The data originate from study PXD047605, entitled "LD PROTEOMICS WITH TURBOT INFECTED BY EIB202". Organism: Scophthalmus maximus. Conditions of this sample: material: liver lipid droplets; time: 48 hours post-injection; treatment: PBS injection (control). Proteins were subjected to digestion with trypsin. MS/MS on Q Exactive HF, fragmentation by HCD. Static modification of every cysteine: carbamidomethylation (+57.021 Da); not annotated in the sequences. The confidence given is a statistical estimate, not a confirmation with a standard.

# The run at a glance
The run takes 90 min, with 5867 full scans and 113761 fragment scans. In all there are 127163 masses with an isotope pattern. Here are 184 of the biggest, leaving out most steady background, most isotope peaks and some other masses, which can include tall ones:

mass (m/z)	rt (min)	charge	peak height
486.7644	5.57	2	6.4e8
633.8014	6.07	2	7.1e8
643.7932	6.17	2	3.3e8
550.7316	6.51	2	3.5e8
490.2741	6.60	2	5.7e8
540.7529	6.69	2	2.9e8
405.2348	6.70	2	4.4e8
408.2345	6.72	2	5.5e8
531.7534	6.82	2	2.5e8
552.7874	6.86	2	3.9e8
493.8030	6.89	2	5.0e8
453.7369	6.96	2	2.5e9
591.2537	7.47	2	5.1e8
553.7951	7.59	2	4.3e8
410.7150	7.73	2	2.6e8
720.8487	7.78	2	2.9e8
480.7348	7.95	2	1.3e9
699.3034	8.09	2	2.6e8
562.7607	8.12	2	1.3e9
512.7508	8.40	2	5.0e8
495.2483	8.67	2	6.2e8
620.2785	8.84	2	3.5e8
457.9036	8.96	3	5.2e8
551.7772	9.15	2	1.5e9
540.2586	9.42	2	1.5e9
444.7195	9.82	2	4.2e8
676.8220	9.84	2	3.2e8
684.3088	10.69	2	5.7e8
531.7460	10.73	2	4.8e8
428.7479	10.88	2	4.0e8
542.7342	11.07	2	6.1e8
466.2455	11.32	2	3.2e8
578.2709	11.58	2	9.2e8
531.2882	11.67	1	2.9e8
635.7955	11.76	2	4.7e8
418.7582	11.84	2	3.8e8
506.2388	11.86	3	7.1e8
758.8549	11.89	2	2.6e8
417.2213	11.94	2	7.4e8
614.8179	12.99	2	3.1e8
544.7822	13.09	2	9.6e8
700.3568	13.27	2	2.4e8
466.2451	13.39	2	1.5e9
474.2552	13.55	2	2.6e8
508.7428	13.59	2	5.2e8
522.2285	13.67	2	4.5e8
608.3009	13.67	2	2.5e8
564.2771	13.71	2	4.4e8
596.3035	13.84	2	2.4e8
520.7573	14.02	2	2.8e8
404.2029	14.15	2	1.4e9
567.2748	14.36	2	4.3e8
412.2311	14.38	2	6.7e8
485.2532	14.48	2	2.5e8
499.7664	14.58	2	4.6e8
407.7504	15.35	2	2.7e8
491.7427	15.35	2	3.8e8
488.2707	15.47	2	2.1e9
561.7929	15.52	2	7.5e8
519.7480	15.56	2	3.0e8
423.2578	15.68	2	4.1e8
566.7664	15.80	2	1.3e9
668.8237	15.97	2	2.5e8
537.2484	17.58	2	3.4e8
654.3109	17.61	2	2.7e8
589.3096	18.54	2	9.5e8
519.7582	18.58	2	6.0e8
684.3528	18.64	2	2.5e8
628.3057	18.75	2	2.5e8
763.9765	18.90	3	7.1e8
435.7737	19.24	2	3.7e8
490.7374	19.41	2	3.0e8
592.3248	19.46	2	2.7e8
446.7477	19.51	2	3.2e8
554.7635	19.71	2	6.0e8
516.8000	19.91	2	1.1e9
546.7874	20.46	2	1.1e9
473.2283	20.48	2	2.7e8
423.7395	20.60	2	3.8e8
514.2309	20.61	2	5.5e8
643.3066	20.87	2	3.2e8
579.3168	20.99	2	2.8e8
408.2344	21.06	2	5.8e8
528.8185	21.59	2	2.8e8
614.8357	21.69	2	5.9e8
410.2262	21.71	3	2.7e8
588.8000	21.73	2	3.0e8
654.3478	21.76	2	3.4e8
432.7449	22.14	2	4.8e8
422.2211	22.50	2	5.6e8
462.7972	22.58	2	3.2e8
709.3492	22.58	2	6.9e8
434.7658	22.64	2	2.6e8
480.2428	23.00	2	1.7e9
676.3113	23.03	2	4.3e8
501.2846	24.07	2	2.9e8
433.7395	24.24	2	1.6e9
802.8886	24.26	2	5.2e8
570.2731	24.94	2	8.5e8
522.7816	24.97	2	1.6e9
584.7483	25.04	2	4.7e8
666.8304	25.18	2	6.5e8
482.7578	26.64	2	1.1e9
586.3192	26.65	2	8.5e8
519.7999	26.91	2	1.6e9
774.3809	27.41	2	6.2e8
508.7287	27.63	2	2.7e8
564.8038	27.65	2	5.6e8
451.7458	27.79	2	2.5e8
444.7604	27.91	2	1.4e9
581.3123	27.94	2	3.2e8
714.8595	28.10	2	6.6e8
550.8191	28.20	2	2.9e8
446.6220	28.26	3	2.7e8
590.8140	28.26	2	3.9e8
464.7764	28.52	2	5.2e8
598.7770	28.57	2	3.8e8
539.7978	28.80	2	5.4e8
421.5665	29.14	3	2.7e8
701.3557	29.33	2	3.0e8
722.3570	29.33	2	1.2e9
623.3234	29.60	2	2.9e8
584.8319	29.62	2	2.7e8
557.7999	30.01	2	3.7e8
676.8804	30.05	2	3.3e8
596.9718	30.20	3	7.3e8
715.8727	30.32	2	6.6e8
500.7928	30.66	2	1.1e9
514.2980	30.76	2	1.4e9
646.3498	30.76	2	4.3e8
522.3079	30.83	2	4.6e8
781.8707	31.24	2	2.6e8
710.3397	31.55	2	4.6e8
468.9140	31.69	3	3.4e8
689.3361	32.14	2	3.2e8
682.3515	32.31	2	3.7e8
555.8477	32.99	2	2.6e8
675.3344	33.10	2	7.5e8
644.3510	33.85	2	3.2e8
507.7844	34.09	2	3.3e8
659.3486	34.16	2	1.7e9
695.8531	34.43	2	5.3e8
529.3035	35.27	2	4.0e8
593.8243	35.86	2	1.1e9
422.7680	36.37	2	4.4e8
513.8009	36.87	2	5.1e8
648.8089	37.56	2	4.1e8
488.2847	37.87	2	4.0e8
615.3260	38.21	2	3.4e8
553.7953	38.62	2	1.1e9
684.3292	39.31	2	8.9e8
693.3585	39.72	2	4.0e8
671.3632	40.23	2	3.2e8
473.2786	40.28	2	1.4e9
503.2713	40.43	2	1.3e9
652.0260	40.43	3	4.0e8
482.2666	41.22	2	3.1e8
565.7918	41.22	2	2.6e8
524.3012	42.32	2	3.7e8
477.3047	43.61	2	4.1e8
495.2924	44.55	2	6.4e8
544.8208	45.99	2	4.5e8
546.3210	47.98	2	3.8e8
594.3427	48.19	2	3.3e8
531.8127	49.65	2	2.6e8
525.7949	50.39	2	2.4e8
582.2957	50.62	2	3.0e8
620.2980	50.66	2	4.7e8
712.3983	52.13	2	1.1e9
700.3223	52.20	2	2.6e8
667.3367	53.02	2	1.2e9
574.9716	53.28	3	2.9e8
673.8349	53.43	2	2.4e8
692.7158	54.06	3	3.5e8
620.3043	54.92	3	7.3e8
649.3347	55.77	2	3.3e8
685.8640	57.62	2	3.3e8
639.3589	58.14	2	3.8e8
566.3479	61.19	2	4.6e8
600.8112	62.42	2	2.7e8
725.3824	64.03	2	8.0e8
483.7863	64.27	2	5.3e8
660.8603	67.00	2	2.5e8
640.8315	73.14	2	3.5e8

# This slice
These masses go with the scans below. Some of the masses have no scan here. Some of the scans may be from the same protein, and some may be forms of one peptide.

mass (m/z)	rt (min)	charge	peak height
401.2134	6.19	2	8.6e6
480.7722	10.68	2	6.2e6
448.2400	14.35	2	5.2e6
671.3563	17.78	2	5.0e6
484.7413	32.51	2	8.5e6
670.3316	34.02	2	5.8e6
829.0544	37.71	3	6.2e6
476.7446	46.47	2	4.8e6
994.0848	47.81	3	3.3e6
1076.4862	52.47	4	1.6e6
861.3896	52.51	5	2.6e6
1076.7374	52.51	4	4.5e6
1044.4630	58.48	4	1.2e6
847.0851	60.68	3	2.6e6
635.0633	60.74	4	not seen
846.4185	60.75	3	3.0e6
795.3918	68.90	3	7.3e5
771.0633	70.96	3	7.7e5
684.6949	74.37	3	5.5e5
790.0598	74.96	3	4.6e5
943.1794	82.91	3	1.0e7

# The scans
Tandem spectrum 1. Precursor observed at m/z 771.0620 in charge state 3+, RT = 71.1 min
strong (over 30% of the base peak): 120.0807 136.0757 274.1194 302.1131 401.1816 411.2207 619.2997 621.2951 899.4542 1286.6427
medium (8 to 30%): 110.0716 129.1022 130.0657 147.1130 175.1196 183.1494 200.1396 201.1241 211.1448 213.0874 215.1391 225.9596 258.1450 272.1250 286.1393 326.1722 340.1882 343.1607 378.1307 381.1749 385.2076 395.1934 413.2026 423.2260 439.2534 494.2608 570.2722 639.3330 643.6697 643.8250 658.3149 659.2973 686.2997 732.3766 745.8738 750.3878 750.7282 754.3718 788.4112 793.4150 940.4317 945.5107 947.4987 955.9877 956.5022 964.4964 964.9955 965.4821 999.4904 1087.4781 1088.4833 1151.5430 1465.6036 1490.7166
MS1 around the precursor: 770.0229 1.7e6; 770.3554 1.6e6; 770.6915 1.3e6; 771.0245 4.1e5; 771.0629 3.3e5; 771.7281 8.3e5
Peak labels: 129.1022 = y1-H2O; 136.0757 = imm(Y); 147.1130 = y1; 274.1194 = a2; 302.1131 = b2; 326.1722 = internal IPD; 401.1816 = b3; 413.2026 = internal PDLS; 439.2534 = internal IPDL; 643.8250 = y11++; 793.4150 = y14++; 899.4542 = y16++; 945.5107 = y8; 955.9877 = y17++; 1286.6427 = y11
Candidates, best first:
- DWVIPDLSVPEN[+0.9840]DRGPYPLK: 85%

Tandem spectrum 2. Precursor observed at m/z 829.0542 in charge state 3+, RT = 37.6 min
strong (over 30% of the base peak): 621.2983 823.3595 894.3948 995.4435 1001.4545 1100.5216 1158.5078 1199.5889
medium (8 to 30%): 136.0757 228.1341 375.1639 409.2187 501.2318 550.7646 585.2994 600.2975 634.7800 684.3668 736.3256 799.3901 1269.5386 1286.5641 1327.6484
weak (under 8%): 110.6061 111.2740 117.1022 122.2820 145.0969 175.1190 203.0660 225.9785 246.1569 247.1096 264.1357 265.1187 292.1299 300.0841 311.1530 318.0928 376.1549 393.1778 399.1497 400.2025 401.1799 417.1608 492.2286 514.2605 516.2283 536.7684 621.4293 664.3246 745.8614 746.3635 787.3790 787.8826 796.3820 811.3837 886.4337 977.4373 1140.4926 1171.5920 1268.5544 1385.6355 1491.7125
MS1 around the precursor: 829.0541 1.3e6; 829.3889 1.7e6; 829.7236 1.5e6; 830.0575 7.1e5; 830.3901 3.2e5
Peak labels: 136.0757 = imm(Y); 175.1190 = y1; 203.0660 = internal DS; 228.1341 = internal VQ; 246.1569 = y2; 247.1096 = internal YT-H2O; 264.1357 = internal QY-CO; 265.1187 = internal YT; 292.1299 = internal QY; 300.0841 = internal DSD-H2O; 311.1530 = y5++; 318.0928 = internal DSD; 375.1639 = internal QYT-H2O; 393.1778 = internal QYT; 400.2025 = b7++; 401.1799 = b3; 409.2187 = y3; 417.1608 = internal VDSD; 492.2286 = b9-H2O++; 501.2318 = b9++; 514.2605 = b4; 550.7646 = b10++; 585.2994 = b5; 600.2975 = b11++; 621.2983 = y5; 634.7800 = y11-H2O++; 664.3246 = b12++; 684.3668 = b6; 736.3256 = y6; 745.8614 = b13++; 746.3635 = b13++ isotope; 787.3790 = b14-H2O++; 787.8826 = b14-H2O++ isotope; 796.3820 = b14++; 799.3901 = b7; 823.3595 = y7; 886.4337 = b8; 894.3948 = y8; 977.4373 = y9-H2O; 995.4435 = y9; 1001.4545 = b9; 1100.5216 = b10; 1140.4926 = y10-H2O; 1158.5078 = y10; 1171.5920 = a11; 1199.5889 = b11; 1268.5544 = y11-H2O; 1269.5386 = y11-NH3; 1286.5641 = y11; 1327.6484 = b12; 1385.6355 = y12
Candidates, best first:
- REDLAVDSDVVQYTASDPDYAR: 99%

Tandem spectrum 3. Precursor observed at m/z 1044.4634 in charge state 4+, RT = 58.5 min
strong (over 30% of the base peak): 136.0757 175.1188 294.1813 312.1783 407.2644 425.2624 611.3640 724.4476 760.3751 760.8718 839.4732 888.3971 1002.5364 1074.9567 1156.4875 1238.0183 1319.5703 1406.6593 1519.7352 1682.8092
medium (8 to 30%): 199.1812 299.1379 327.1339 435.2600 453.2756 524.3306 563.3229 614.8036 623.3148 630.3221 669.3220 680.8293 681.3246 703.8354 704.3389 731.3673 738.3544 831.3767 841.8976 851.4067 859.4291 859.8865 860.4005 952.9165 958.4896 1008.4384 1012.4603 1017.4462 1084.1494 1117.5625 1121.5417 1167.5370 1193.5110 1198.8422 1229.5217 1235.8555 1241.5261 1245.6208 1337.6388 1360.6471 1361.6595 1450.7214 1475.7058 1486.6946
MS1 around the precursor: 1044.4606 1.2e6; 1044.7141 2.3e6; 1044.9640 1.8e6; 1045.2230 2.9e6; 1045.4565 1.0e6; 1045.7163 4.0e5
Peak labels: 136.0757 = imm(Y); 175.1188 = y1; 299.1379 = internal YY-CO; 312.1783 = y2; 327.1339 = internal YY; 425.2624 = y3; 435.2600 = b4-H2O; 453.2756 = b4; 524.3306 = y4; 563.3229 = b5-H2O; 611.3640 = y5; 614.8036 = y10-NH3++; 623.3148 = y10++; 680.8293 = y11++; 681.3246 = y11++ isotope; 703.8354 = b12-H2O++; 704.3389 = b12-H2O++ isotope; 724.4476 = y6; 760.3751 = b13-H2O++; 760.8718 = b13-NH3++; 831.3767 = y14++; 839.4732 = y7; 841.8976 = b14-H2O++; 859.8865 = y15++; 888.3971 = y16++; 952.9165 = y17++; 1002.5364 = y8; 1008.4384 = y18-H2O++; 1017.4462 = y18++; 1074.9567 = y19++; 1117.5625 = y9; 1156.4875 = y20++; 1198.8422 = y30+++; 1238.0183 = y21++; 1241.5261 = y31+++; 1245.6208 = y10; 1360.6471 = y11; 1361.6595 = y11 isotope; 1406.6593 = b12-H2O; 1519.7352 = b13-H2O; 1682.8092 = b14-H2O
Candidates, best first:
- EPLLQDDDIRDNIYYYDEEGGGEDDQDYDLSVLHR: 99%

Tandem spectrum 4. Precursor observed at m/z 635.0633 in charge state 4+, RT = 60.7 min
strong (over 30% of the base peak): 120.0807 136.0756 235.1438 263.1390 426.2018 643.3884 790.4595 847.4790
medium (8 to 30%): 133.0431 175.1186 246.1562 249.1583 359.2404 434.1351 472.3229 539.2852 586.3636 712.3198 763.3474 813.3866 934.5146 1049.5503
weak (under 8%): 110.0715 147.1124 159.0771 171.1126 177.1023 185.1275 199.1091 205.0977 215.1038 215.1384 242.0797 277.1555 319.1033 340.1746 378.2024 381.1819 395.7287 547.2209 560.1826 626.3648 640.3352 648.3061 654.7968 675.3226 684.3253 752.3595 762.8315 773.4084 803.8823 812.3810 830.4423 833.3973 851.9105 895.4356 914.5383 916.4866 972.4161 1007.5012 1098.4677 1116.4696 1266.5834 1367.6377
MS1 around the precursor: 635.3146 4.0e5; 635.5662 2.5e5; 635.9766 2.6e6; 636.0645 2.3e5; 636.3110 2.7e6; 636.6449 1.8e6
Peak labels: 110.0715 = imm(H); 147.1124 = y1; 215.1038 = b2; 378.2024 = y7-H2O++; 654.7968 = y12++; 712.3198 = y13++; 762.8315 = y14++; 773.4084 = y7; 812.3810 = y15++; 813.3866 = y23+++; 1007.5012 = y9
Candidates, best first:
- VDALVITMAVTDGDEPHSPAWNAK: 90%
Likely also present: YVYITGCDSGFGNLLAR (3+), giving 175.1186 = y1; 246.1562 = y2; 263.1390 = b2; 359.2404 = y3; 426.2018 = b3; 472.3229 = y4; 539.2852 = b4; 586.3636 = y5; 640.3352 = b5; 643.3884 = y6; 790.4595 = y7; 847.4790 = y8; 972.4161 = b8; 1116.4696 = b10; 1266.5834 = y12; 1367.6377 = y13

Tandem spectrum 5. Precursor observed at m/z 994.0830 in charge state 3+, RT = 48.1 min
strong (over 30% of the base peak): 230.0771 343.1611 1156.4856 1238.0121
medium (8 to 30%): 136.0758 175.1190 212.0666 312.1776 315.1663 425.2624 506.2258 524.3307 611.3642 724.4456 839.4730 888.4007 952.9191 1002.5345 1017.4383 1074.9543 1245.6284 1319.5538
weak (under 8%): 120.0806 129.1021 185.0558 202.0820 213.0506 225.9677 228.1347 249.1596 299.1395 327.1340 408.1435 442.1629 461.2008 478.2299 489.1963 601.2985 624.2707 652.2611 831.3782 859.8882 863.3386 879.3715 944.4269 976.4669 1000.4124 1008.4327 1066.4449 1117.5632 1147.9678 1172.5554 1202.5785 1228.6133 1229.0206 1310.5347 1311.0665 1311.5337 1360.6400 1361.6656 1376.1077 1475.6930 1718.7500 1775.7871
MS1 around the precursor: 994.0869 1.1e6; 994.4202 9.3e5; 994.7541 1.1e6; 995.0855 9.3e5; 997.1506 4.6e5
Against scan 3, this peptide measures about 1194.60 Da lighter. Shared peaks include scan 3's y14++, y15++, y16++, y17++, y18++, y19++, y20++ and y21++.
Peak labels: 136.0758 = imm(Y); 175.1190 = y1; 202.0820 = a2; 212.0666 = b2-H2O; 213.0506 = b2-NH3; 228.1347 = internal NI; 230.0771 = b2; 299.1395 = internal YY-CO; 312.1776 = y2; 315.1663 = a3; 327.1340 = internal YY; 343.1611 = b3; 408.1435 = internal YDE; 425.2624 = y3; 442.1629 = internal YYD; 478.2299 = a4; 489.1963 = b4-NH3; 506.2258 = b4; 524.3307 = y4; 611.3642 = y5; 652.2611 = b5-NH3; 724.4456 = y6; 831.3782 = y14++; 839.4730 = y7; 859.8882 = y15++; 888.4007 = y16++; 952.9191 = y17++; 1002.5345 = y8; 1008.4327 = y18-H2O++; 1017.4383 = y18++; 1066.4449 = y19-NH3++; 1074.9543 = y19++; 1117.5632 = y9; 1147.9678 = y20-NH3++; 1156.4856 = y20++; 1229.0206 = y21-H2O++; 1238.0121 = y21++; 1245.6284 = y10; 1310.5347 = y22-H2O++; 1319.5538 = y22++; 1360.6400 = y11; 1475.6930 = y12; 1718.7500 = y15; 1775.7871 = y16
Candidates, best first:
- DNIYYYDEEGGGEDDQDYDLSVLHR: 99%

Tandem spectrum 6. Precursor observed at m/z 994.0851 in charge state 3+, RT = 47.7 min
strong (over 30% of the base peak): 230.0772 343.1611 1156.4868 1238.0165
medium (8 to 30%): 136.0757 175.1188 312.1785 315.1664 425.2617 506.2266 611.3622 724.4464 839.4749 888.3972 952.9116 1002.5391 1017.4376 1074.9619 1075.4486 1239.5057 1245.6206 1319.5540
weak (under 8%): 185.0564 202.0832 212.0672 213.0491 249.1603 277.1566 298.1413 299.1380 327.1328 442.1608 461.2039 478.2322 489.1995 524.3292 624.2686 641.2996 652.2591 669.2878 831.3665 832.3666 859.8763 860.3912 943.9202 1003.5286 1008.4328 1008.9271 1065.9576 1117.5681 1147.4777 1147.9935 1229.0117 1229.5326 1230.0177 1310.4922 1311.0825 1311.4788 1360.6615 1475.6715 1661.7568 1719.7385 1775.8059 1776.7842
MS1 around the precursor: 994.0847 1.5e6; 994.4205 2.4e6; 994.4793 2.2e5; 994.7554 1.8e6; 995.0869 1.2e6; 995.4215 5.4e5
The same precursor as scan 5 and at about the same time. Recurring here: that scan's y16, y16++, y17++, y18++, y19++, y20++, y21++ and y22++.
Peak labels: 136.0757 = imm(Y); 175.1188 = y1; 202.0832 = a2; 212.0672 = b2-H2O; 213.0491 = b2-NH3; 230.0772 = b2; 249.1603 = internal IY-CO; 277.1566 = internal IY; 299.1380 = internal YY-CO; 312.1785 = y2; 315.1664 = a3; 327.1328 = internal YY; 343.1611 = b3; 425.2617 = y3; 442.1608 = internal YYD; 478.2322 = a4; 489.1995 = b4-NH3; 506.2266 = b4; 524.3292 = y4; 611.3622 = y5; 652.2591 = b5-NH3; 669.2878 = b5; 724.4464 = y6; 831.3665 = y14++; 839.4749 = y7; 859.8763 = y15++; 888.3972 = y16++; 943.9202 = y17-H2O++; 952.9116 = y17++; 1002.5391 = y8; 1008.4328 = y18-H2O++; 1008.9271 = y18-NH3++; 1017.4376 = y18++; 1065.9576 = y19-H2O++; 1074.9619 = y19++; 1117.5681 = y9; 1147.4777 = y20-H2O++; 1156.4868 = y20++; 1229.0117 = y21-H2O++; 1238.0165 = y21++; 1245.6206 = y10; 1319.5540 = y22++; 1360.6615 = y11; 1475.6715 = y12; 1661.7568 = y14; 1775.8059 = y16
Candidates, best first:
- DNIYYYDEEGGGEDDQDYDLSVLHR: 99%

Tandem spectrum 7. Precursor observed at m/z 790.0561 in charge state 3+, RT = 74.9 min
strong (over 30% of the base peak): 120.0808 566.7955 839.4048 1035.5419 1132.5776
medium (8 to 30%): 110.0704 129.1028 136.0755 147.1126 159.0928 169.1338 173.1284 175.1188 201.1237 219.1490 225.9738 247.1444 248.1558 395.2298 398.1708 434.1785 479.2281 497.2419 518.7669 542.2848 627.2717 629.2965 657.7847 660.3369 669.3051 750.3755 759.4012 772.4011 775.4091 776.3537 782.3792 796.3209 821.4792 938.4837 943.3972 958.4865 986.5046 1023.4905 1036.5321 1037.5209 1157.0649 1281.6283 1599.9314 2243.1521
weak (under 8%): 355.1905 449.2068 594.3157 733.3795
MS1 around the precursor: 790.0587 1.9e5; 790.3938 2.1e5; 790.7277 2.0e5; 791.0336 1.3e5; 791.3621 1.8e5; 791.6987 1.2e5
Peak labels: 120.0808 = imm(F); 136.0755 = imm(Y); 173.1284 = internal SI-CO; 175.1188 = y1; 201.1237 = internal SI; 219.1490 = a2; 247.1444 = b2; 398.1708 = internal FYS; 479.2281 = b4-H2O; 497.2419 = b4; 566.7955 = y10++; 669.3051 = y5; 750.3755 = b7-H2O; 782.3792 = y6; 839.4048 = y7; 938.4837 = y8; 1035.5419 = y9; 1132.5776 = y10
Candidates, best first:
- VFYSITGPGADQPPVGLFTMDR: 90%
Likely also present: IHDSNGDGFFDDTELEALFTK (3+), giving 147.1126 = y1; 395.2298 = y3; 796.3209 = b8; 821.4792 = y7; 943.3972 = b9; 1281.6283 = y11

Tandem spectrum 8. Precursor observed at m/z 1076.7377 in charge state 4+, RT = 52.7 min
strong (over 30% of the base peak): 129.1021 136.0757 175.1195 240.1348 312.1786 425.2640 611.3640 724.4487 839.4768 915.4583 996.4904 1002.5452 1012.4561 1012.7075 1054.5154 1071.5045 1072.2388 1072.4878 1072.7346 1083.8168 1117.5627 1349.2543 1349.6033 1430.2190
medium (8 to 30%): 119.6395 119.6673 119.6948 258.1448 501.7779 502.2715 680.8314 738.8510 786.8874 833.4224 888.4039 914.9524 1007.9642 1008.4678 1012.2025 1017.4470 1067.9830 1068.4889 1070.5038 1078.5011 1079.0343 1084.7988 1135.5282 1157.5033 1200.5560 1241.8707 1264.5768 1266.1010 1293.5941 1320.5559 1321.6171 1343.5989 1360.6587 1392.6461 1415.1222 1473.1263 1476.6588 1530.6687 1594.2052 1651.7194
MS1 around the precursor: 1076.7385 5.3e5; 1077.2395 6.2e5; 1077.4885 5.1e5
Peak labels: 136.0757 = imm(Y); 175.1195 = y1; 240.1348 = b2-H2O; 258.1448 = b2; 312.1786 = y2; 425.2640 = y3; 501.7779 = y8++; 611.3640 = y5; 680.8314 = y11++; 724.4487 = y6; 833.4224 = b14++; 839.4768 = y7; 888.4039 = y16++; 914.9524 = b15++; 915.4583 = b15++ isotope; 996.4904 = b16++; 1002.5452 = y8; 1012.2025 = y34++++; 1012.4561 = y34++++ isotope; 1012.7075 = y34++++ 2nd isotope; 1017.4470 = y18++; 1054.5154 = b9; 1072.2388 = p-NH3++++; 1072.4878 = p-NH3++++ isotope; 1072.7346 = p-NH3++++ 2nd isotope; 1083.8168 = y27+++; 1117.5627 = y9; 1135.5282 = b18++; 1264.5768 = b20++; 1321.6171 = b22++; 1343.5989 = y11-NH3; 1349.2543 = y34+++; 1360.6587 = y11
Candidates, best first:
- KEPLLQDDDIRDNIYYYDEEGGGEDDQDYDLSVLHR with an M+1 precursor: 90%

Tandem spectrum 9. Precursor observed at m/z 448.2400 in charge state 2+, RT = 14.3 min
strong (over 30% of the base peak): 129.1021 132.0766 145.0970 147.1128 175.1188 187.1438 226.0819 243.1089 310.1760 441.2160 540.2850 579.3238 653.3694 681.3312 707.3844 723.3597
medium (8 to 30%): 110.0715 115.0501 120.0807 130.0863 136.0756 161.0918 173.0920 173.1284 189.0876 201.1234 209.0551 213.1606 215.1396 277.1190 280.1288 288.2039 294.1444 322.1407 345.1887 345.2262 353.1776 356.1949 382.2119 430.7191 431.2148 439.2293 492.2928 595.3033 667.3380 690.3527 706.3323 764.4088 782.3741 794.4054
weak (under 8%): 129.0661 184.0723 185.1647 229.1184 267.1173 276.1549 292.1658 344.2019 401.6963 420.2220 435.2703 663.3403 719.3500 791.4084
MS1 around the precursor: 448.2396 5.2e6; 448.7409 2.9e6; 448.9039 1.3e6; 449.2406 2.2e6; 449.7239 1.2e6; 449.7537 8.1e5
Peak labels: 129.1021 = y1-H2O; 130.0863 = y1-NH3; 136.0756 = imm(Y); 147.1128 = y1; 226.0819 = b2-NH3; 243.1089 = b2; 292.1658 = y2-H2O; 310.1760 = y2; 344.2019 = internal IVM; 356.1949 = b3; 439.2293 = p-H2O++; 441.2160 = y3; 540.2850 = y4; 653.3694 = y5
Candidates, best first:
- NQIVMYK: 85%
Likely also present: TSQSFGLR (2+), giving 175.1188 = y1; 189.0876 = b2; 288.2039 = y2; 345.2262 = y3; 492.2928 = y4; 579.3238 = y5; 707.3844 = y6

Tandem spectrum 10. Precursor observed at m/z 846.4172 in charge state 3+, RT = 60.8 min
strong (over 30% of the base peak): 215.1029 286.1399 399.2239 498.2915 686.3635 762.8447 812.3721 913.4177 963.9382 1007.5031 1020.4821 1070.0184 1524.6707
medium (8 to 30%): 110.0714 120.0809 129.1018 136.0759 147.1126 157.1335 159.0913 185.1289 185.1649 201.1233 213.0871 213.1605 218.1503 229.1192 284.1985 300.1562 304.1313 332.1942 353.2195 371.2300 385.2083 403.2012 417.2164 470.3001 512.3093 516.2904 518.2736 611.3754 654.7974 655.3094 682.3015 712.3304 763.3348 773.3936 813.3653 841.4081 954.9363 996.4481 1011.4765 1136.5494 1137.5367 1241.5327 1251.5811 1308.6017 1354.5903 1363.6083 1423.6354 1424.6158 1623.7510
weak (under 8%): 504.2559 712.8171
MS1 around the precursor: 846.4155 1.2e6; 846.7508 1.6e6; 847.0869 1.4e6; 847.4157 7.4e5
Same neutral mass as scan 4, at another charge and at about the same time. Recurring here: scan 4's b2, y1, y7, y9, y12++, y14++ and y15++.
Peak labels: 110.0714 = imm(H); 129.1018 = y1-H2O; 147.1126 = y1; 157.1335 = internal AL-CO; 159.0913 = imm(W); 185.1289 = internal AL; 185.1649 = internal LV-CO; 201.1233 = y2-NH3; 213.1605 = internal LV; 215.1029 = b2; 218.1503 = y2; 284.1985 = internal ALV; 286.1399 = b3; 300.1562 = internal DAL; 304.1313 = internal TMA; 332.1942 = y3; 371.2300 = a4; 399.2239 = b4; 403.2012 = internal TMAV; 417.2164 = internal ITMA; 470.3001 = a5; 498.2915 = b5; 504.2559 = y9++; 518.2736 = y4; 611.3754 = b6; 654.7974 = y12++; 686.3635 = y6; 762.8447 = y14++; 773.3936 = y7; 812.3721 = y15++; 913.4177 = y17++; 954.9363 = y18-H2O++; 963.9382 = y18++; 1007.5031 = y9; 1011.4765 = y19-H2O++; 1020.4821 = y19++; 1070.0184 = y20++; 1136.5494 = y10; 1251.5811 = y11; 1308.6017 = y12; 1423.6354 = y13; 1524.6707 = y14; 1623.7510 = y15
Candidates, best first:
- VDALVITMAVTDGDEPHSPAWNAK: 99%

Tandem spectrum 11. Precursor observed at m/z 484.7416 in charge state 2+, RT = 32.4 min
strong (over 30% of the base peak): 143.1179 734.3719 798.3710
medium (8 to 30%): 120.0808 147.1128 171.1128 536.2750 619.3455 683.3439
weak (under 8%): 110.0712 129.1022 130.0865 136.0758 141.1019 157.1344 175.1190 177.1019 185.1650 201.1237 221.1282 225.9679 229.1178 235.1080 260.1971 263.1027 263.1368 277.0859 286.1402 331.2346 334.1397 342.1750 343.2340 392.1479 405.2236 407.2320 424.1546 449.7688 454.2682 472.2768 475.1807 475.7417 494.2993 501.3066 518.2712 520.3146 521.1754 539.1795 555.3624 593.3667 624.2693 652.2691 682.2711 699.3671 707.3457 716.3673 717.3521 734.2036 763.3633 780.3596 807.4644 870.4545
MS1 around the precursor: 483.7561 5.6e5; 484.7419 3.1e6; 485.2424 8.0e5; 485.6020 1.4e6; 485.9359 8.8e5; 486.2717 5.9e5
Peak labels: 120.0808 = imm(F); 129.1022 = y1-H2O; 130.0865 = y1-NH3; 143.1179 = a2; 147.1128 = y1; 171.1128 = b2; 201.1237 = internal LD-CO; 229.1178 = internal LD; 235.1080 = internal DF-CO; 260.1971 = y2; 263.1027 = internal DF; 277.0859 = internal EM[+15.9949]; 286.1402 = b3; 342.1750 = y5++; 343.2340 = y3-CH4SO; 392.1479 = internal DFE; 407.2320 = y3; 424.1546 = internal FEM[+15.9949]; 472.2768 = y4-CH4SO; 475.7417 = p-H2O++; 536.2750 = y4; 539.1795 = internal DFEM[+15.9949]; 619.3455 = y5-CH4SO; 683.3439 = y5; 734.3719 = y6-CH4SO; 780.3596 = y6-H2O; 798.3710 = y6
Candidates, best first:
- GLDFEM[+15.9949]IK: 99%

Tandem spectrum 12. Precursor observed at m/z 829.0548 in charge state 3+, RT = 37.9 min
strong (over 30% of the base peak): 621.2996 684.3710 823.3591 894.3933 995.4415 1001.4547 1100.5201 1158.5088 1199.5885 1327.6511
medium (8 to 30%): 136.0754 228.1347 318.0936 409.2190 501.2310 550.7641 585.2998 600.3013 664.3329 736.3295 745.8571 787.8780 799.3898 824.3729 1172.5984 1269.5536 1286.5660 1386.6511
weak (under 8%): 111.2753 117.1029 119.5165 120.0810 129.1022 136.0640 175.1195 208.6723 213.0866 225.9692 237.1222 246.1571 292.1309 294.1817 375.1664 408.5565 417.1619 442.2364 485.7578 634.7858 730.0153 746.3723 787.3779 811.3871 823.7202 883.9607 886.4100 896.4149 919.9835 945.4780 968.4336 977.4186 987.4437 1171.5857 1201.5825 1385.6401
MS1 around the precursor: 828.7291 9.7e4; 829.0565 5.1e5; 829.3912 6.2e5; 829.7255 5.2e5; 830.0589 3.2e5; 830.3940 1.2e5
Same precursor as scan 2 and at about the same time. The peaks in common include that scan's y5, y6, y7, y8, y9, y10, y11 and y12.
Peak labels: 136.0754 = imm(Y); 175.1195 = y1; 213.0866 = internal DP; 228.1347 = internal VQ; 246.1571 = y2; 292.1309 = internal QY; 318.0936 = internal DSD; 409.2190 = y3; 417.1619 = internal VDSD; 501.2310 = b9++; 550.7641 = b10++; 585.2998 = b5; 600.3013 = b11++; 621.2996 = y5; 634.7858 = y11-H2O++; 664.3329 = b12++; 684.3710 = b6; 736.3295 = y6; 745.8571 = b13++; 787.3779 = b14-H2O++; 787.8780 = b14-NH3++; 799.3898 = b7; 823.3591 = y7; 894.3933 = y8; 977.4186 = y9-H2O; 995.4415 = y9; 1001.4547 = b9; 1100.5201 = b10; 1158.5088 = y10; 1199.5885 = b11; 1269.5536 = y11-NH3; 1286.5660 = y11; 1327.6511 = b12; 1385.6401 = y12; 1386.6511 = y12 isotope
Candidates, best first:
- REDLAVDSDVVQYTASDPDYAR: 99%

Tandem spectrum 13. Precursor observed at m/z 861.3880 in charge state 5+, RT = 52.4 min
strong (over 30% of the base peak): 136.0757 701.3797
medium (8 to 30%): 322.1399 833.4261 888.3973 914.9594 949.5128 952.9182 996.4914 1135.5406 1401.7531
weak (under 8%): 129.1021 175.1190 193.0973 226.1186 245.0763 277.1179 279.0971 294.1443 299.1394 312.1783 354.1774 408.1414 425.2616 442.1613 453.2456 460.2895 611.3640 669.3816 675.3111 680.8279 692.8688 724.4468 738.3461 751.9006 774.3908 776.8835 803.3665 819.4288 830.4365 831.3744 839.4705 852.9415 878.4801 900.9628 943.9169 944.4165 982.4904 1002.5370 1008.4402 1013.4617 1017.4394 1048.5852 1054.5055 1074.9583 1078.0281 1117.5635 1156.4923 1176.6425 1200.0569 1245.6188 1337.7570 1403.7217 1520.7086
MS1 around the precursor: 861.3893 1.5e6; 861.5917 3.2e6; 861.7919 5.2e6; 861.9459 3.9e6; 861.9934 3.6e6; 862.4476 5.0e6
Against scan 3, the neutral mass is about 128.08 Da heavier. Recurring here: that scan's y10, y11++, y14++, y16++, y17++, y18++, y19++ and y20++.
Peak labels: 136.0757 = imm(Y); 175.1190 = y1; 245.0763 = internal DE; 279.0971 = internal YD; 312.1783 = y2; 408.1414 = internal YDE; 425.2616 = y3; 442.1613 = internal YYD; 611.3640 = y5; 680.8279 = y11++; 724.4468 = y6; 738.3461 = y12++; 776.8835 = b13++; 831.3744 = y14++; 833.4261 = b14++; 839.4705 = y7; 888.3973 = y16++; 914.9594 = b15++; 943.9169 = y17-H2O++; 944.4165 = y17-H2O++ isotope; 952.9182 = y17++; 996.4914 = b16++; 1002.5370 = y8; 1008.4402 = y18-H2O++; 1017.4394 = y18++; 1054.5055 = b9; 1074.9583 = y19++; 1078.0281 = b17++; 1117.5635 = y9; 1135.5406 = b18++; 1156.4923 = y20++; 1200.0569 = b19++; 1245.6188 = y10
Candidates, best first:
- KEPLLQDDDIRDNIYYYDEEGGGEDDQDYDLSVLHR: 99%

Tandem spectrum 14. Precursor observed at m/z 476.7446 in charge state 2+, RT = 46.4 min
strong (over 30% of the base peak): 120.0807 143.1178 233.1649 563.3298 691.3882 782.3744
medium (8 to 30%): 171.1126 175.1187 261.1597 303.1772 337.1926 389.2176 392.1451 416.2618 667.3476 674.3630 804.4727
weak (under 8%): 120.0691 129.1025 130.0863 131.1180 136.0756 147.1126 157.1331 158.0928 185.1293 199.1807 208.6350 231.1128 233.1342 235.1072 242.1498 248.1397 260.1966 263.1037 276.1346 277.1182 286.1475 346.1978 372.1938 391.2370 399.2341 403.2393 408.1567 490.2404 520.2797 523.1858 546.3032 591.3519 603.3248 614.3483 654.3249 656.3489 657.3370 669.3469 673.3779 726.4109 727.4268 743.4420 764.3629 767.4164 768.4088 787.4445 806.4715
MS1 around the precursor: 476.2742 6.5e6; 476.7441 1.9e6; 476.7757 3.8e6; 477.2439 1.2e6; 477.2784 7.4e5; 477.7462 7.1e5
Against scan 11, the neutral mass is about 15.99 Da lighter. Shared peaks include that scan's b2, y1 and y2. Shifted by that mass: scan 11's y3 to 391.2370, y4 to 520.2797, y5 to 667.3476, y6 to 782.3744.
Peak labels: 120.0807 = imm(F); 129.1025 = y1-H2O; 130.0863 = y1-NH3; 143.1178 = a2; 147.1126 = y1; 171.1126 = b2; 260.1966 = y2; 391.2370 = y3; 392.1451 = internal DFE; 408.1567 = internal FEM; 520.2797 = y4; 523.1858 = internal DFEM; 667.3476 = y5; 764.3629 = y6-H2O; 782.3744 = y6
Candidates, best first:
- GLDFEMIK: 99%
Likely also present: FLQFLQR (2+), giving 175.1187 = y1; 261.1597 = b2; 303.1772 = y2; 389.2176 = b3; 416.2618 = y3; 563.3298 = y4; 691.3882 = y5; 804.4727 = y6

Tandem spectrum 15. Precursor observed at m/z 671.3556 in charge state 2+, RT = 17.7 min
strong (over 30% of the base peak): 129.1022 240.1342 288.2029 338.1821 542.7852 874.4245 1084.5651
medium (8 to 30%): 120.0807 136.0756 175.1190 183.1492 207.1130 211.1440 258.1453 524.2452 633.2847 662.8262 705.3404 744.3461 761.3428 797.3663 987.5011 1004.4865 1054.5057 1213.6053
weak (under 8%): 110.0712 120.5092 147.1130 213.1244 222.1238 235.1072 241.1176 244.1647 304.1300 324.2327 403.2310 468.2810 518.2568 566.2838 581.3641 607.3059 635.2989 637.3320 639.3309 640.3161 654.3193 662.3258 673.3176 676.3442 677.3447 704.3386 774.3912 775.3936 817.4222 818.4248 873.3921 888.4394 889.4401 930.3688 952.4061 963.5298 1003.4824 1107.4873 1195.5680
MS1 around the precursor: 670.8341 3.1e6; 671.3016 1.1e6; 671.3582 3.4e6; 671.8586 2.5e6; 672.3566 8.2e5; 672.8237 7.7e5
Peak labels: 175.1190 = y1; 183.1492 = internal PL-CO; 211.1440 = internal PL; 240.1342 = b2-H2O; 241.1176 = b2-NH3; 258.1453 = b2; 288.2029 = y2; 403.2310 = y3; 468.2810 = b4; 518.2568 = y4; 542.7852 = y9++; 581.3641 = b5; 607.3059 = y10++; 633.2847 = y5; 761.3428 = y6; 874.4245 = y7; 987.5011 = y8; 1054.5057 = b9; 1084.5651 = y9; 1213.6053 = y10
Candidates, best first:
- KEPLLQDDDIR: 99%

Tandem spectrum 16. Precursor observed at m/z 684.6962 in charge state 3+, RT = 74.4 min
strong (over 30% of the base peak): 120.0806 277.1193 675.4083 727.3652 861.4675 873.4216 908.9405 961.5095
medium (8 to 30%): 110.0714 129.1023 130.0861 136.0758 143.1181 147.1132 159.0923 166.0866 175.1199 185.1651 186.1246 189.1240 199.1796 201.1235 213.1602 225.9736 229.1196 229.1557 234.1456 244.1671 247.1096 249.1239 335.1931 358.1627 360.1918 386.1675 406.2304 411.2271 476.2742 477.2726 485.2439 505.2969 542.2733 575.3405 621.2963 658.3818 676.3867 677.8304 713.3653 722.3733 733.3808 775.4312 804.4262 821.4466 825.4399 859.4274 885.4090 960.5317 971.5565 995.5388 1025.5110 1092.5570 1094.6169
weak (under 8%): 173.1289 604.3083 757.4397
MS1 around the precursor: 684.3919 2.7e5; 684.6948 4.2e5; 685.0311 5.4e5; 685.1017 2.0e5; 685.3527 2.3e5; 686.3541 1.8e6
Peak labels: 129.1023 = y1-H2O; 130.0861 = y1-NH3; 136.0758 = imm(Y); 147.1132 = y1; 159.0923 = y3-H2O++; 247.1096 = b2-H2O; 335.1931 = y3; 360.1918 = b3-H2O; 386.1675 = internal QAAD; 406.2304 = y4; 477.2726 = b4; 505.2969 = y5; 658.3818 = y7-NH3; 675.4083 = y7; 775.4312 = b7; 861.4675 = y9; 960.5317 = y10; 961.5095 = b9; 1092.5570 = b10
Candidates, best first:
- YTLVVQAADMVGEGLVASTK: 99%

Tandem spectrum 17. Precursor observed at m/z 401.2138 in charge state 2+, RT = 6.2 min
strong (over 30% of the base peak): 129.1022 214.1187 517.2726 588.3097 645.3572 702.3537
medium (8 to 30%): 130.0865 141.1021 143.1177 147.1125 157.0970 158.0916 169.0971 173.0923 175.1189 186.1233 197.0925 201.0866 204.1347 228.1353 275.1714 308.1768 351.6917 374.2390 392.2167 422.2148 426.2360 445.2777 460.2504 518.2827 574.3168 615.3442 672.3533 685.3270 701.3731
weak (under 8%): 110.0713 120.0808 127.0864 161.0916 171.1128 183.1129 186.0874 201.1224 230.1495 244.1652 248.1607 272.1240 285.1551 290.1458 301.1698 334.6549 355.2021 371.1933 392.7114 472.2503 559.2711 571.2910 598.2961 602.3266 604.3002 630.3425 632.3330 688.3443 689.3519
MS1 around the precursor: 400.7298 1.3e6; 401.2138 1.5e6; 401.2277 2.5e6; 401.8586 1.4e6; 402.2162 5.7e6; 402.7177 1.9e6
Peak labels: 158.0916 = y1-NH3; 175.1189 = y1; 186.0874 = internal AGG; 186.1233 = a2; 197.0925 = b2-NH3; 214.1187 = b2; 228.1353 = internal GGL; 285.1551 = b3; 290.1458 = y2; 460.2504 = y4; 517.2726 = y5; 588.3097 = y6; 685.3270 = y7-NH3; 702.3537 = y7
Candidates, best first:
- VNAGGLDR: 99%

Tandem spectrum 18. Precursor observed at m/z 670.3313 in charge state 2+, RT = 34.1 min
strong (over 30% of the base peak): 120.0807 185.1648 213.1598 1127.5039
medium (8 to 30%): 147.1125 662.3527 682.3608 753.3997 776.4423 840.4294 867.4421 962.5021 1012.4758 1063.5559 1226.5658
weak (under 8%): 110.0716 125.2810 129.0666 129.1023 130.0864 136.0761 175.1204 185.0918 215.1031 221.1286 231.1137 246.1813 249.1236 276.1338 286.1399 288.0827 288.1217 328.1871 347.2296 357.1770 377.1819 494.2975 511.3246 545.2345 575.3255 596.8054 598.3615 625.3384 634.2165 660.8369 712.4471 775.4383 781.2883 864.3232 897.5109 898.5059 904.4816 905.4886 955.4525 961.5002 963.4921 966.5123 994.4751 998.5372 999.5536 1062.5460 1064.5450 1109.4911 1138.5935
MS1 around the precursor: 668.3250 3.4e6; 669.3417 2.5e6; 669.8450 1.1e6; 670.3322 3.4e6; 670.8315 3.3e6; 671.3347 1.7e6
Peak labels: 120.0807 = imm(F); 129.1023 = y1-H2O; 130.0864 = y1-NH3; 147.1125 = y1; 185.1648 = a2; 213.1598 = b2; 215.1031 = internal VD; 221.1286 = internal FT-CO; 231.1137 = internal FT-H2O; 246.1813 = y2; 249.1236 = internal FT; 288.0827 = internal DGD; 328.1871 = b3; 347.2296 = y3; 494.2975 = y4; 625.3384 = y5; 682.3608 = y6; 753.3997 = y7; 840.4294 = y8; 955.4525 = y9; 994.4751 = y10-H2O; 1012.4758 = y10; 1109.4911 = y11-H2O; 1127.5039 = y11; 1226.5658 = y12
Candidates, best first:
- IVDGDSAGMFTVK: 99%
Likely also present: GAFTGEISPAM[+15.9949]IK (2+), giving 129.0666 = b2; 276.1338 = b3; 377.1819 = b4; 575.3255 = y5; 662.3527 = y6; 775.4383 = y7; 904.4816 = y8; 961.5002 = y9; 1062.5460 = y10

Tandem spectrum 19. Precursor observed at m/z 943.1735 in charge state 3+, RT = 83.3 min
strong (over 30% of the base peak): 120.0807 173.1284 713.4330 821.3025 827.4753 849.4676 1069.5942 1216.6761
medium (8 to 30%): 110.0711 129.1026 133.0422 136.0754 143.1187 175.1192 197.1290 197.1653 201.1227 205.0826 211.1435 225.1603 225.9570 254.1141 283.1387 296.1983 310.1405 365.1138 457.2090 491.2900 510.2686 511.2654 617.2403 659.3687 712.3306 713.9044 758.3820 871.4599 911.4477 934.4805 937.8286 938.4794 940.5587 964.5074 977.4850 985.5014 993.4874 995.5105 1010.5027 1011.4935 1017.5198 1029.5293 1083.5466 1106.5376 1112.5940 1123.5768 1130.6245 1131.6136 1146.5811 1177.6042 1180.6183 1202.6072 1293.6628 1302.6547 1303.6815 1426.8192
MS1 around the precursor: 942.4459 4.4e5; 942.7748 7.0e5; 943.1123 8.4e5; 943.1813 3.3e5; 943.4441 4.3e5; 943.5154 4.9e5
Peak labels: 120.0807 = imm(F); 136.0754 = imm(Y); 175.1192 = y1; 491.2900 = b4; 713.4330 = y7; 713.9044 = y13++; 827.4753 = y8; 849.4676 = y16++; 940.5587 = y9; 1017.5198 = b9; 1069.5942 = y10; 1112.5940 = b10-H2O; 1130.6245 = b10; 1216.6761 = y11; 1426.8192 = y13
Candidates, best first:
- YTILSQDPVLPSSPLFEINPVTGAIR: 90%

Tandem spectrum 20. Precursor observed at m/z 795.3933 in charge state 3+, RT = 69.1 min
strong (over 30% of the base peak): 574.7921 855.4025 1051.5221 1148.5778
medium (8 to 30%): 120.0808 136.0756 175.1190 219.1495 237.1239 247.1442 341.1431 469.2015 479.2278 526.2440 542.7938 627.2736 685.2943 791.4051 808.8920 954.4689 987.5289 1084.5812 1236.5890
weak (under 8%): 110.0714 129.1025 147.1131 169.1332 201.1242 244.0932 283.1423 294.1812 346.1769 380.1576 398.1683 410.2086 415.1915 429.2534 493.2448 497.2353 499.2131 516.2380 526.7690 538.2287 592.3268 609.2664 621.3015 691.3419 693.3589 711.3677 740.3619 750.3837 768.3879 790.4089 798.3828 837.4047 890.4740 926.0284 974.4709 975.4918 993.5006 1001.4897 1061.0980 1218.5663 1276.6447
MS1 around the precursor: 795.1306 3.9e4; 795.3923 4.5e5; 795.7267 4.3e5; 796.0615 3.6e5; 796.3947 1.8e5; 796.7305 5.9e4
Compared with scan 7, the neutral mass is about 16.01 Da heavier. Shared peaks include that scan's b2, b4 and y1. Moved by the same mass, divided by the ion's charge: that scan's y6 to 798.3828, y7 to 855.4025, y10 to 1148.5778, y10++ to 574.7921.
Peak labels: 120.0808 = imm(F); 136.0756 = imm(Y); 175.1190 = y1; 201.1242 = internal SI; 219.1495 = a2; 244.0932 = internal DQ; 247.1442 = b2; 283.1423 = internal GPGA; 294.1812 = internal PPV; 341.1431 = internal DQP; 380.1576 = internal FYS-H2O; 398.1683 = internal FYS; 410.2086 = b3; 469.2015 = internal PGADQ; 479.2278 = b4-H2O; 497.2353 = b4; 538.2287 = y4; 542.7938 = y10-CH4SO++; 574.7921 = y10++; 621.3015 = y5-CH4SO; 685.2943 = y5; 693.3589 = b6-H2O; 711.3677 = b6; 750.3837 = b7-H2O; 768.3879 = b7; 791.4051 = y7-CH4SO; 798.3828 = y6; 808.8920 = y15++; 837.4047 = y16++; 855.4025 = y7; 890.4740 = y8-CH4SO; 954.4689 = y8; 975.4918 = b10-H2O; 987.5289 = y9-CH4SO; 993.5006 = b10; 1051.5221 = y9; 1084.5812 = y10-CH4SO; 1148.5778 = y10; 1218.5663 = b12-H2O; 1236.5890 = b12; 1276.6447 = y11
Candidates, best first:
- VFYSITGPGADQPPVGLFTM[+15.9949]DR: 99%

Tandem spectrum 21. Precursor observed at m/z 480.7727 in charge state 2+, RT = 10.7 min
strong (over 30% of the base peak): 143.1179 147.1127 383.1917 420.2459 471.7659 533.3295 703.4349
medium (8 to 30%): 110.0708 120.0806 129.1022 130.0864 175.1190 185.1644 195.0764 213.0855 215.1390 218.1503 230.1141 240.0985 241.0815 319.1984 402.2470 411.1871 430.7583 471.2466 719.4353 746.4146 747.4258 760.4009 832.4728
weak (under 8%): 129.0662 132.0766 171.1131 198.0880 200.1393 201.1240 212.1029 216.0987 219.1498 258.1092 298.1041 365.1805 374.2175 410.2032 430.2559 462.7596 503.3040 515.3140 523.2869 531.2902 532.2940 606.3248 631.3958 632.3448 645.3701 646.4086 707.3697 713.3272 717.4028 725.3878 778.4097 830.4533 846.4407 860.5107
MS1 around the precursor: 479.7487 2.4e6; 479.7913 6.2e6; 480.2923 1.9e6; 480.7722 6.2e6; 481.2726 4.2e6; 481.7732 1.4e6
Peak labels: 129.1022 = y1-H2O; 130.0864 = y1-NH3; 143.1179 = internal GI-CO; 147.1127 = y1; 171.1131 = internal GI; 200.1393 = y2-H2O; 201.1240 = y2-NH3; 215.1390 = internal IT; 218.1503 = y2; 230.1141 = a2; 240.0985 = b2-H2O; 241.0815 = b2-NH3; 258.1092 = b2; 298.1041 = b3-NH3; 319.1984 = y3; 410.2032 = b4-H2O; 411.1871 = b4-NH3; 420.2459 = y4; 471.7659 = p-H2O++; 515.3140 = y5-H2O; 523.2869 = b5-H2O; 533.3295 = y5; 646.4086 = y6; 703.4349 = y7; 725.3878 = b7-H2O; 832.4728 = y8
Candidates, best first:
- QEGIITTAK: 99%

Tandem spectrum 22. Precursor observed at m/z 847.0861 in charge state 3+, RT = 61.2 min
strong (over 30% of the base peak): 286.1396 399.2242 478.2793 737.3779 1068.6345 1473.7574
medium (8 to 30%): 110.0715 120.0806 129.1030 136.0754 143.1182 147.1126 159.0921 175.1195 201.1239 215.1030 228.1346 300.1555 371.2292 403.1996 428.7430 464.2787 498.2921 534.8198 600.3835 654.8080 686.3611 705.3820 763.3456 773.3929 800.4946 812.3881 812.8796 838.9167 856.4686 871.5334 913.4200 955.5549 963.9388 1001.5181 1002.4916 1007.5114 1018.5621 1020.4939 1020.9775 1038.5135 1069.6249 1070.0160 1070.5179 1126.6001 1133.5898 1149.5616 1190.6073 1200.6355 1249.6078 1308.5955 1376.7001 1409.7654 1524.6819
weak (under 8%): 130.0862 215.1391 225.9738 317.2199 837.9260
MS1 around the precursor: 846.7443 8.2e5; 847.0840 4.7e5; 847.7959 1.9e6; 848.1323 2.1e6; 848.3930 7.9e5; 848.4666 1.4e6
Peak labels: 110.0715 = imm(H); 129.1030 = y1-H2O; 130.0862 = y1-NH3; 147.1126 = y1; 159.0921 = imm(W); 201.1239 = y2-NH3; 215.1030 = b2; 286.1396 = b3; 300.1555 = internal DAL; 371.2292 = a4; 399.2242 = b4; 403.1996 = internal TMAV; 498.2921 = b5; 654.8080 = y12++; 686.3611 = y6; 773.3929 = y7; 812.3881 = y15++; 913.4200 = y17++; 963.9388 = y18++; 1007.5114 = y9; 1020.4939 = y19++; 1070.0160 = y20++; 1070.5179 = y20++ isotope; 1308.5955 = y12; 1524.6819 = y14
Candidates, best first:
- VDALVITMAVTDGDEPHSPAWNAK with an M+2 precursor: 99%

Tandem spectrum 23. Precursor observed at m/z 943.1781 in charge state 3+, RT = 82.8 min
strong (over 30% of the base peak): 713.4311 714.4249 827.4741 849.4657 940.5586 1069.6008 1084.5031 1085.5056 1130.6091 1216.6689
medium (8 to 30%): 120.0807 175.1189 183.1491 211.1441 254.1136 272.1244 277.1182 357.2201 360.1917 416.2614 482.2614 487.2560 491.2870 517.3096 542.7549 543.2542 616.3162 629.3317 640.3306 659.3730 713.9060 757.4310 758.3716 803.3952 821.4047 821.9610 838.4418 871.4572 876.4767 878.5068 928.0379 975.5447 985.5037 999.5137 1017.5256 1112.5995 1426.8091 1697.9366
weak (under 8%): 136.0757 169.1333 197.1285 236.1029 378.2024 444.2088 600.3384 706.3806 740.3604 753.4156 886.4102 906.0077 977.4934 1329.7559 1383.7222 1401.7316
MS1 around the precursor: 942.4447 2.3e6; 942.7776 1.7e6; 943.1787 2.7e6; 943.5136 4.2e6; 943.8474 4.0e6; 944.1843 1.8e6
The same precursor as scan 19 and at about the same time. Recurring here: that scan's y7, y8, y9, y10, y11, y13, y13++ and y16++.
Peak labels: 120.0807 = imm(F); 136.0757 = imm(Y); 169.1333 = internal PV-CO; 175.1189 = y1; 183.1491 = internal LP-CO; 197.1285 = internal PV; 211.1441 = internal LP; 254.1136 = internal PSS-H2O; 272.1244 = internal PSS; 277.1182 = internal FE; 357.2201 = y7++; 360.1917 = b3-H2O; 378.2024 = b3; 416.2614 = y4; 444.2088 = internal LSQD; 482.2614 = internal PSSPL; 487.2560 = internal PLFE; 491.2870 = b4; 517.3096 = y5; 600.3384 = internal PLFEI; 629.3317 = internal PSSPLF; 706.3806 = b6; 713.4311 = y7; 713.9060 = y13++; 803.3952 = b7-H2O; 821.4047 = b7; 827.4741 = y8; 849.4657 = y16++; 906.0077 = y17++; 940.5586 = y9; 999.5137 = b9-H2O; 1017.5256 = b9; 1069.6008 = y10; 1112.5995 = b10-H2O; 1130.6091 = b10; 1216.6689 = y11; 1329.7559 = y12; 1383.7222 = b13-H2O; 1401.7316 = b13; 1426.8091 = y13; 1697.9366 = y16
Candidates, best first:
- YTILSQDPVLPSSPLFEINPVTGAIR: 99%

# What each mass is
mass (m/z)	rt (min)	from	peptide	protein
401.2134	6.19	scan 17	VNAGGLDR	Cadherin-1 (A0A2U9CEH8)
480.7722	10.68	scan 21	QEGIITTAK	Cadherin-1 (A0A2U9CEH8)
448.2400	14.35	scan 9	NQIVMYK	Cadherin-1 (A0A2U9CEH8)
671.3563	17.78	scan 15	KEPLLQDDDIR	Cadherin-1 (A0A2U9CEH8)
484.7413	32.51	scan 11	GLDFEM[+15.9949]IK	Cadherin-1 (A0A2U9CEH8)
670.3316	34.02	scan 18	IVDGDSAGMFTVK	Cadherin-1 (A0A2U9CEH8)
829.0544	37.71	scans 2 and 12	REDLAVDSDVVQYTASDPDYAR	Cadherin-1 (A0A2U9CEH8)
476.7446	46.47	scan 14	GLDFEMIK	Cadherin-1 (A0A2U9CEH8)
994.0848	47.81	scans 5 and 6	DNIYYYDEEGGGEDDQDYDLSVLHR	Cadherin-1 (A0A2U9CEH8)
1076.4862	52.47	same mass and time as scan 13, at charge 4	KEPLLQDDDIRDNIYYYDEEGGGEDDQDYDLSVLHR	Cadherin-1 (A0A2U9CEH8)
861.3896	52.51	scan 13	KEPLLQDDDIRDNIYYYDEEGGGEDDQDYDLSVLHR	Cadherin-1 (A0A2U9CEH8)
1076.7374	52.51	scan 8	KEPLLQDDDIRDNIYYYDEEGGGEDDQDYDLSVLHR with an M+1 precursor	Cadherin-1 (A0A2U9CEH8)
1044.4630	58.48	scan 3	EPLLQDDDIRDNIYYYDEEGGGEDDQDYDLSVLHR	Cadherin-1 (A0A2U9CEH8)
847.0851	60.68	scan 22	VDALVITMAVTDGDEPHSPAWNAK with an M+2 precursor	Cadherin-1 (A0A2U9CEH8)
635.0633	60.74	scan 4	VDALVITMAVTDGDEPHSPAWNAK	Cadherin-1 (A0A2U9CEH8)
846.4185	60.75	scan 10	VDALVITMAVTDGDEPHSPAWNAK	Cadherin-1 (A0A2U9CEH8)
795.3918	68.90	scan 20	VFYSITGPGADQPPVGLFTM[+15.9949]DR	Cadherin-1 (A0A2U9CEH8)
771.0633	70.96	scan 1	DWVIPDLSVPEN[+0.9840]DRGPYPLK	Cadherin-1 (A0A2U9CEH8)
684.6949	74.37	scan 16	YTLVVQAADMVGEGLVASTK	Cadherin-1 (A0A2U9CEH8)
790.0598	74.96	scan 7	VFYSITGPGADQPPVGLFTMDR	Cadherin-1 (A0A2U9CEH8)
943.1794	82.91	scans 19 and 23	YTILSQDPVLPSSPLFEINPVTGAIR	Cadherin-1 (A0A2U9CEH8)

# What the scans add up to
- Scans 1, 2, 3, 4, 5, 6, 7, 8, 9, 10, 11, 12, 13, 14, 15, 16, 17, 18, 19, 20, 21, 22 and 23: 15 peptides of Cadherin-1 (LOC118283500, A0A2U9CEH8). These scans cover residues 274-293, 307-328, 420-453, 459-478, 507-530, 533-545, 551-567, 615-643 and 854-889 of its 999 residues.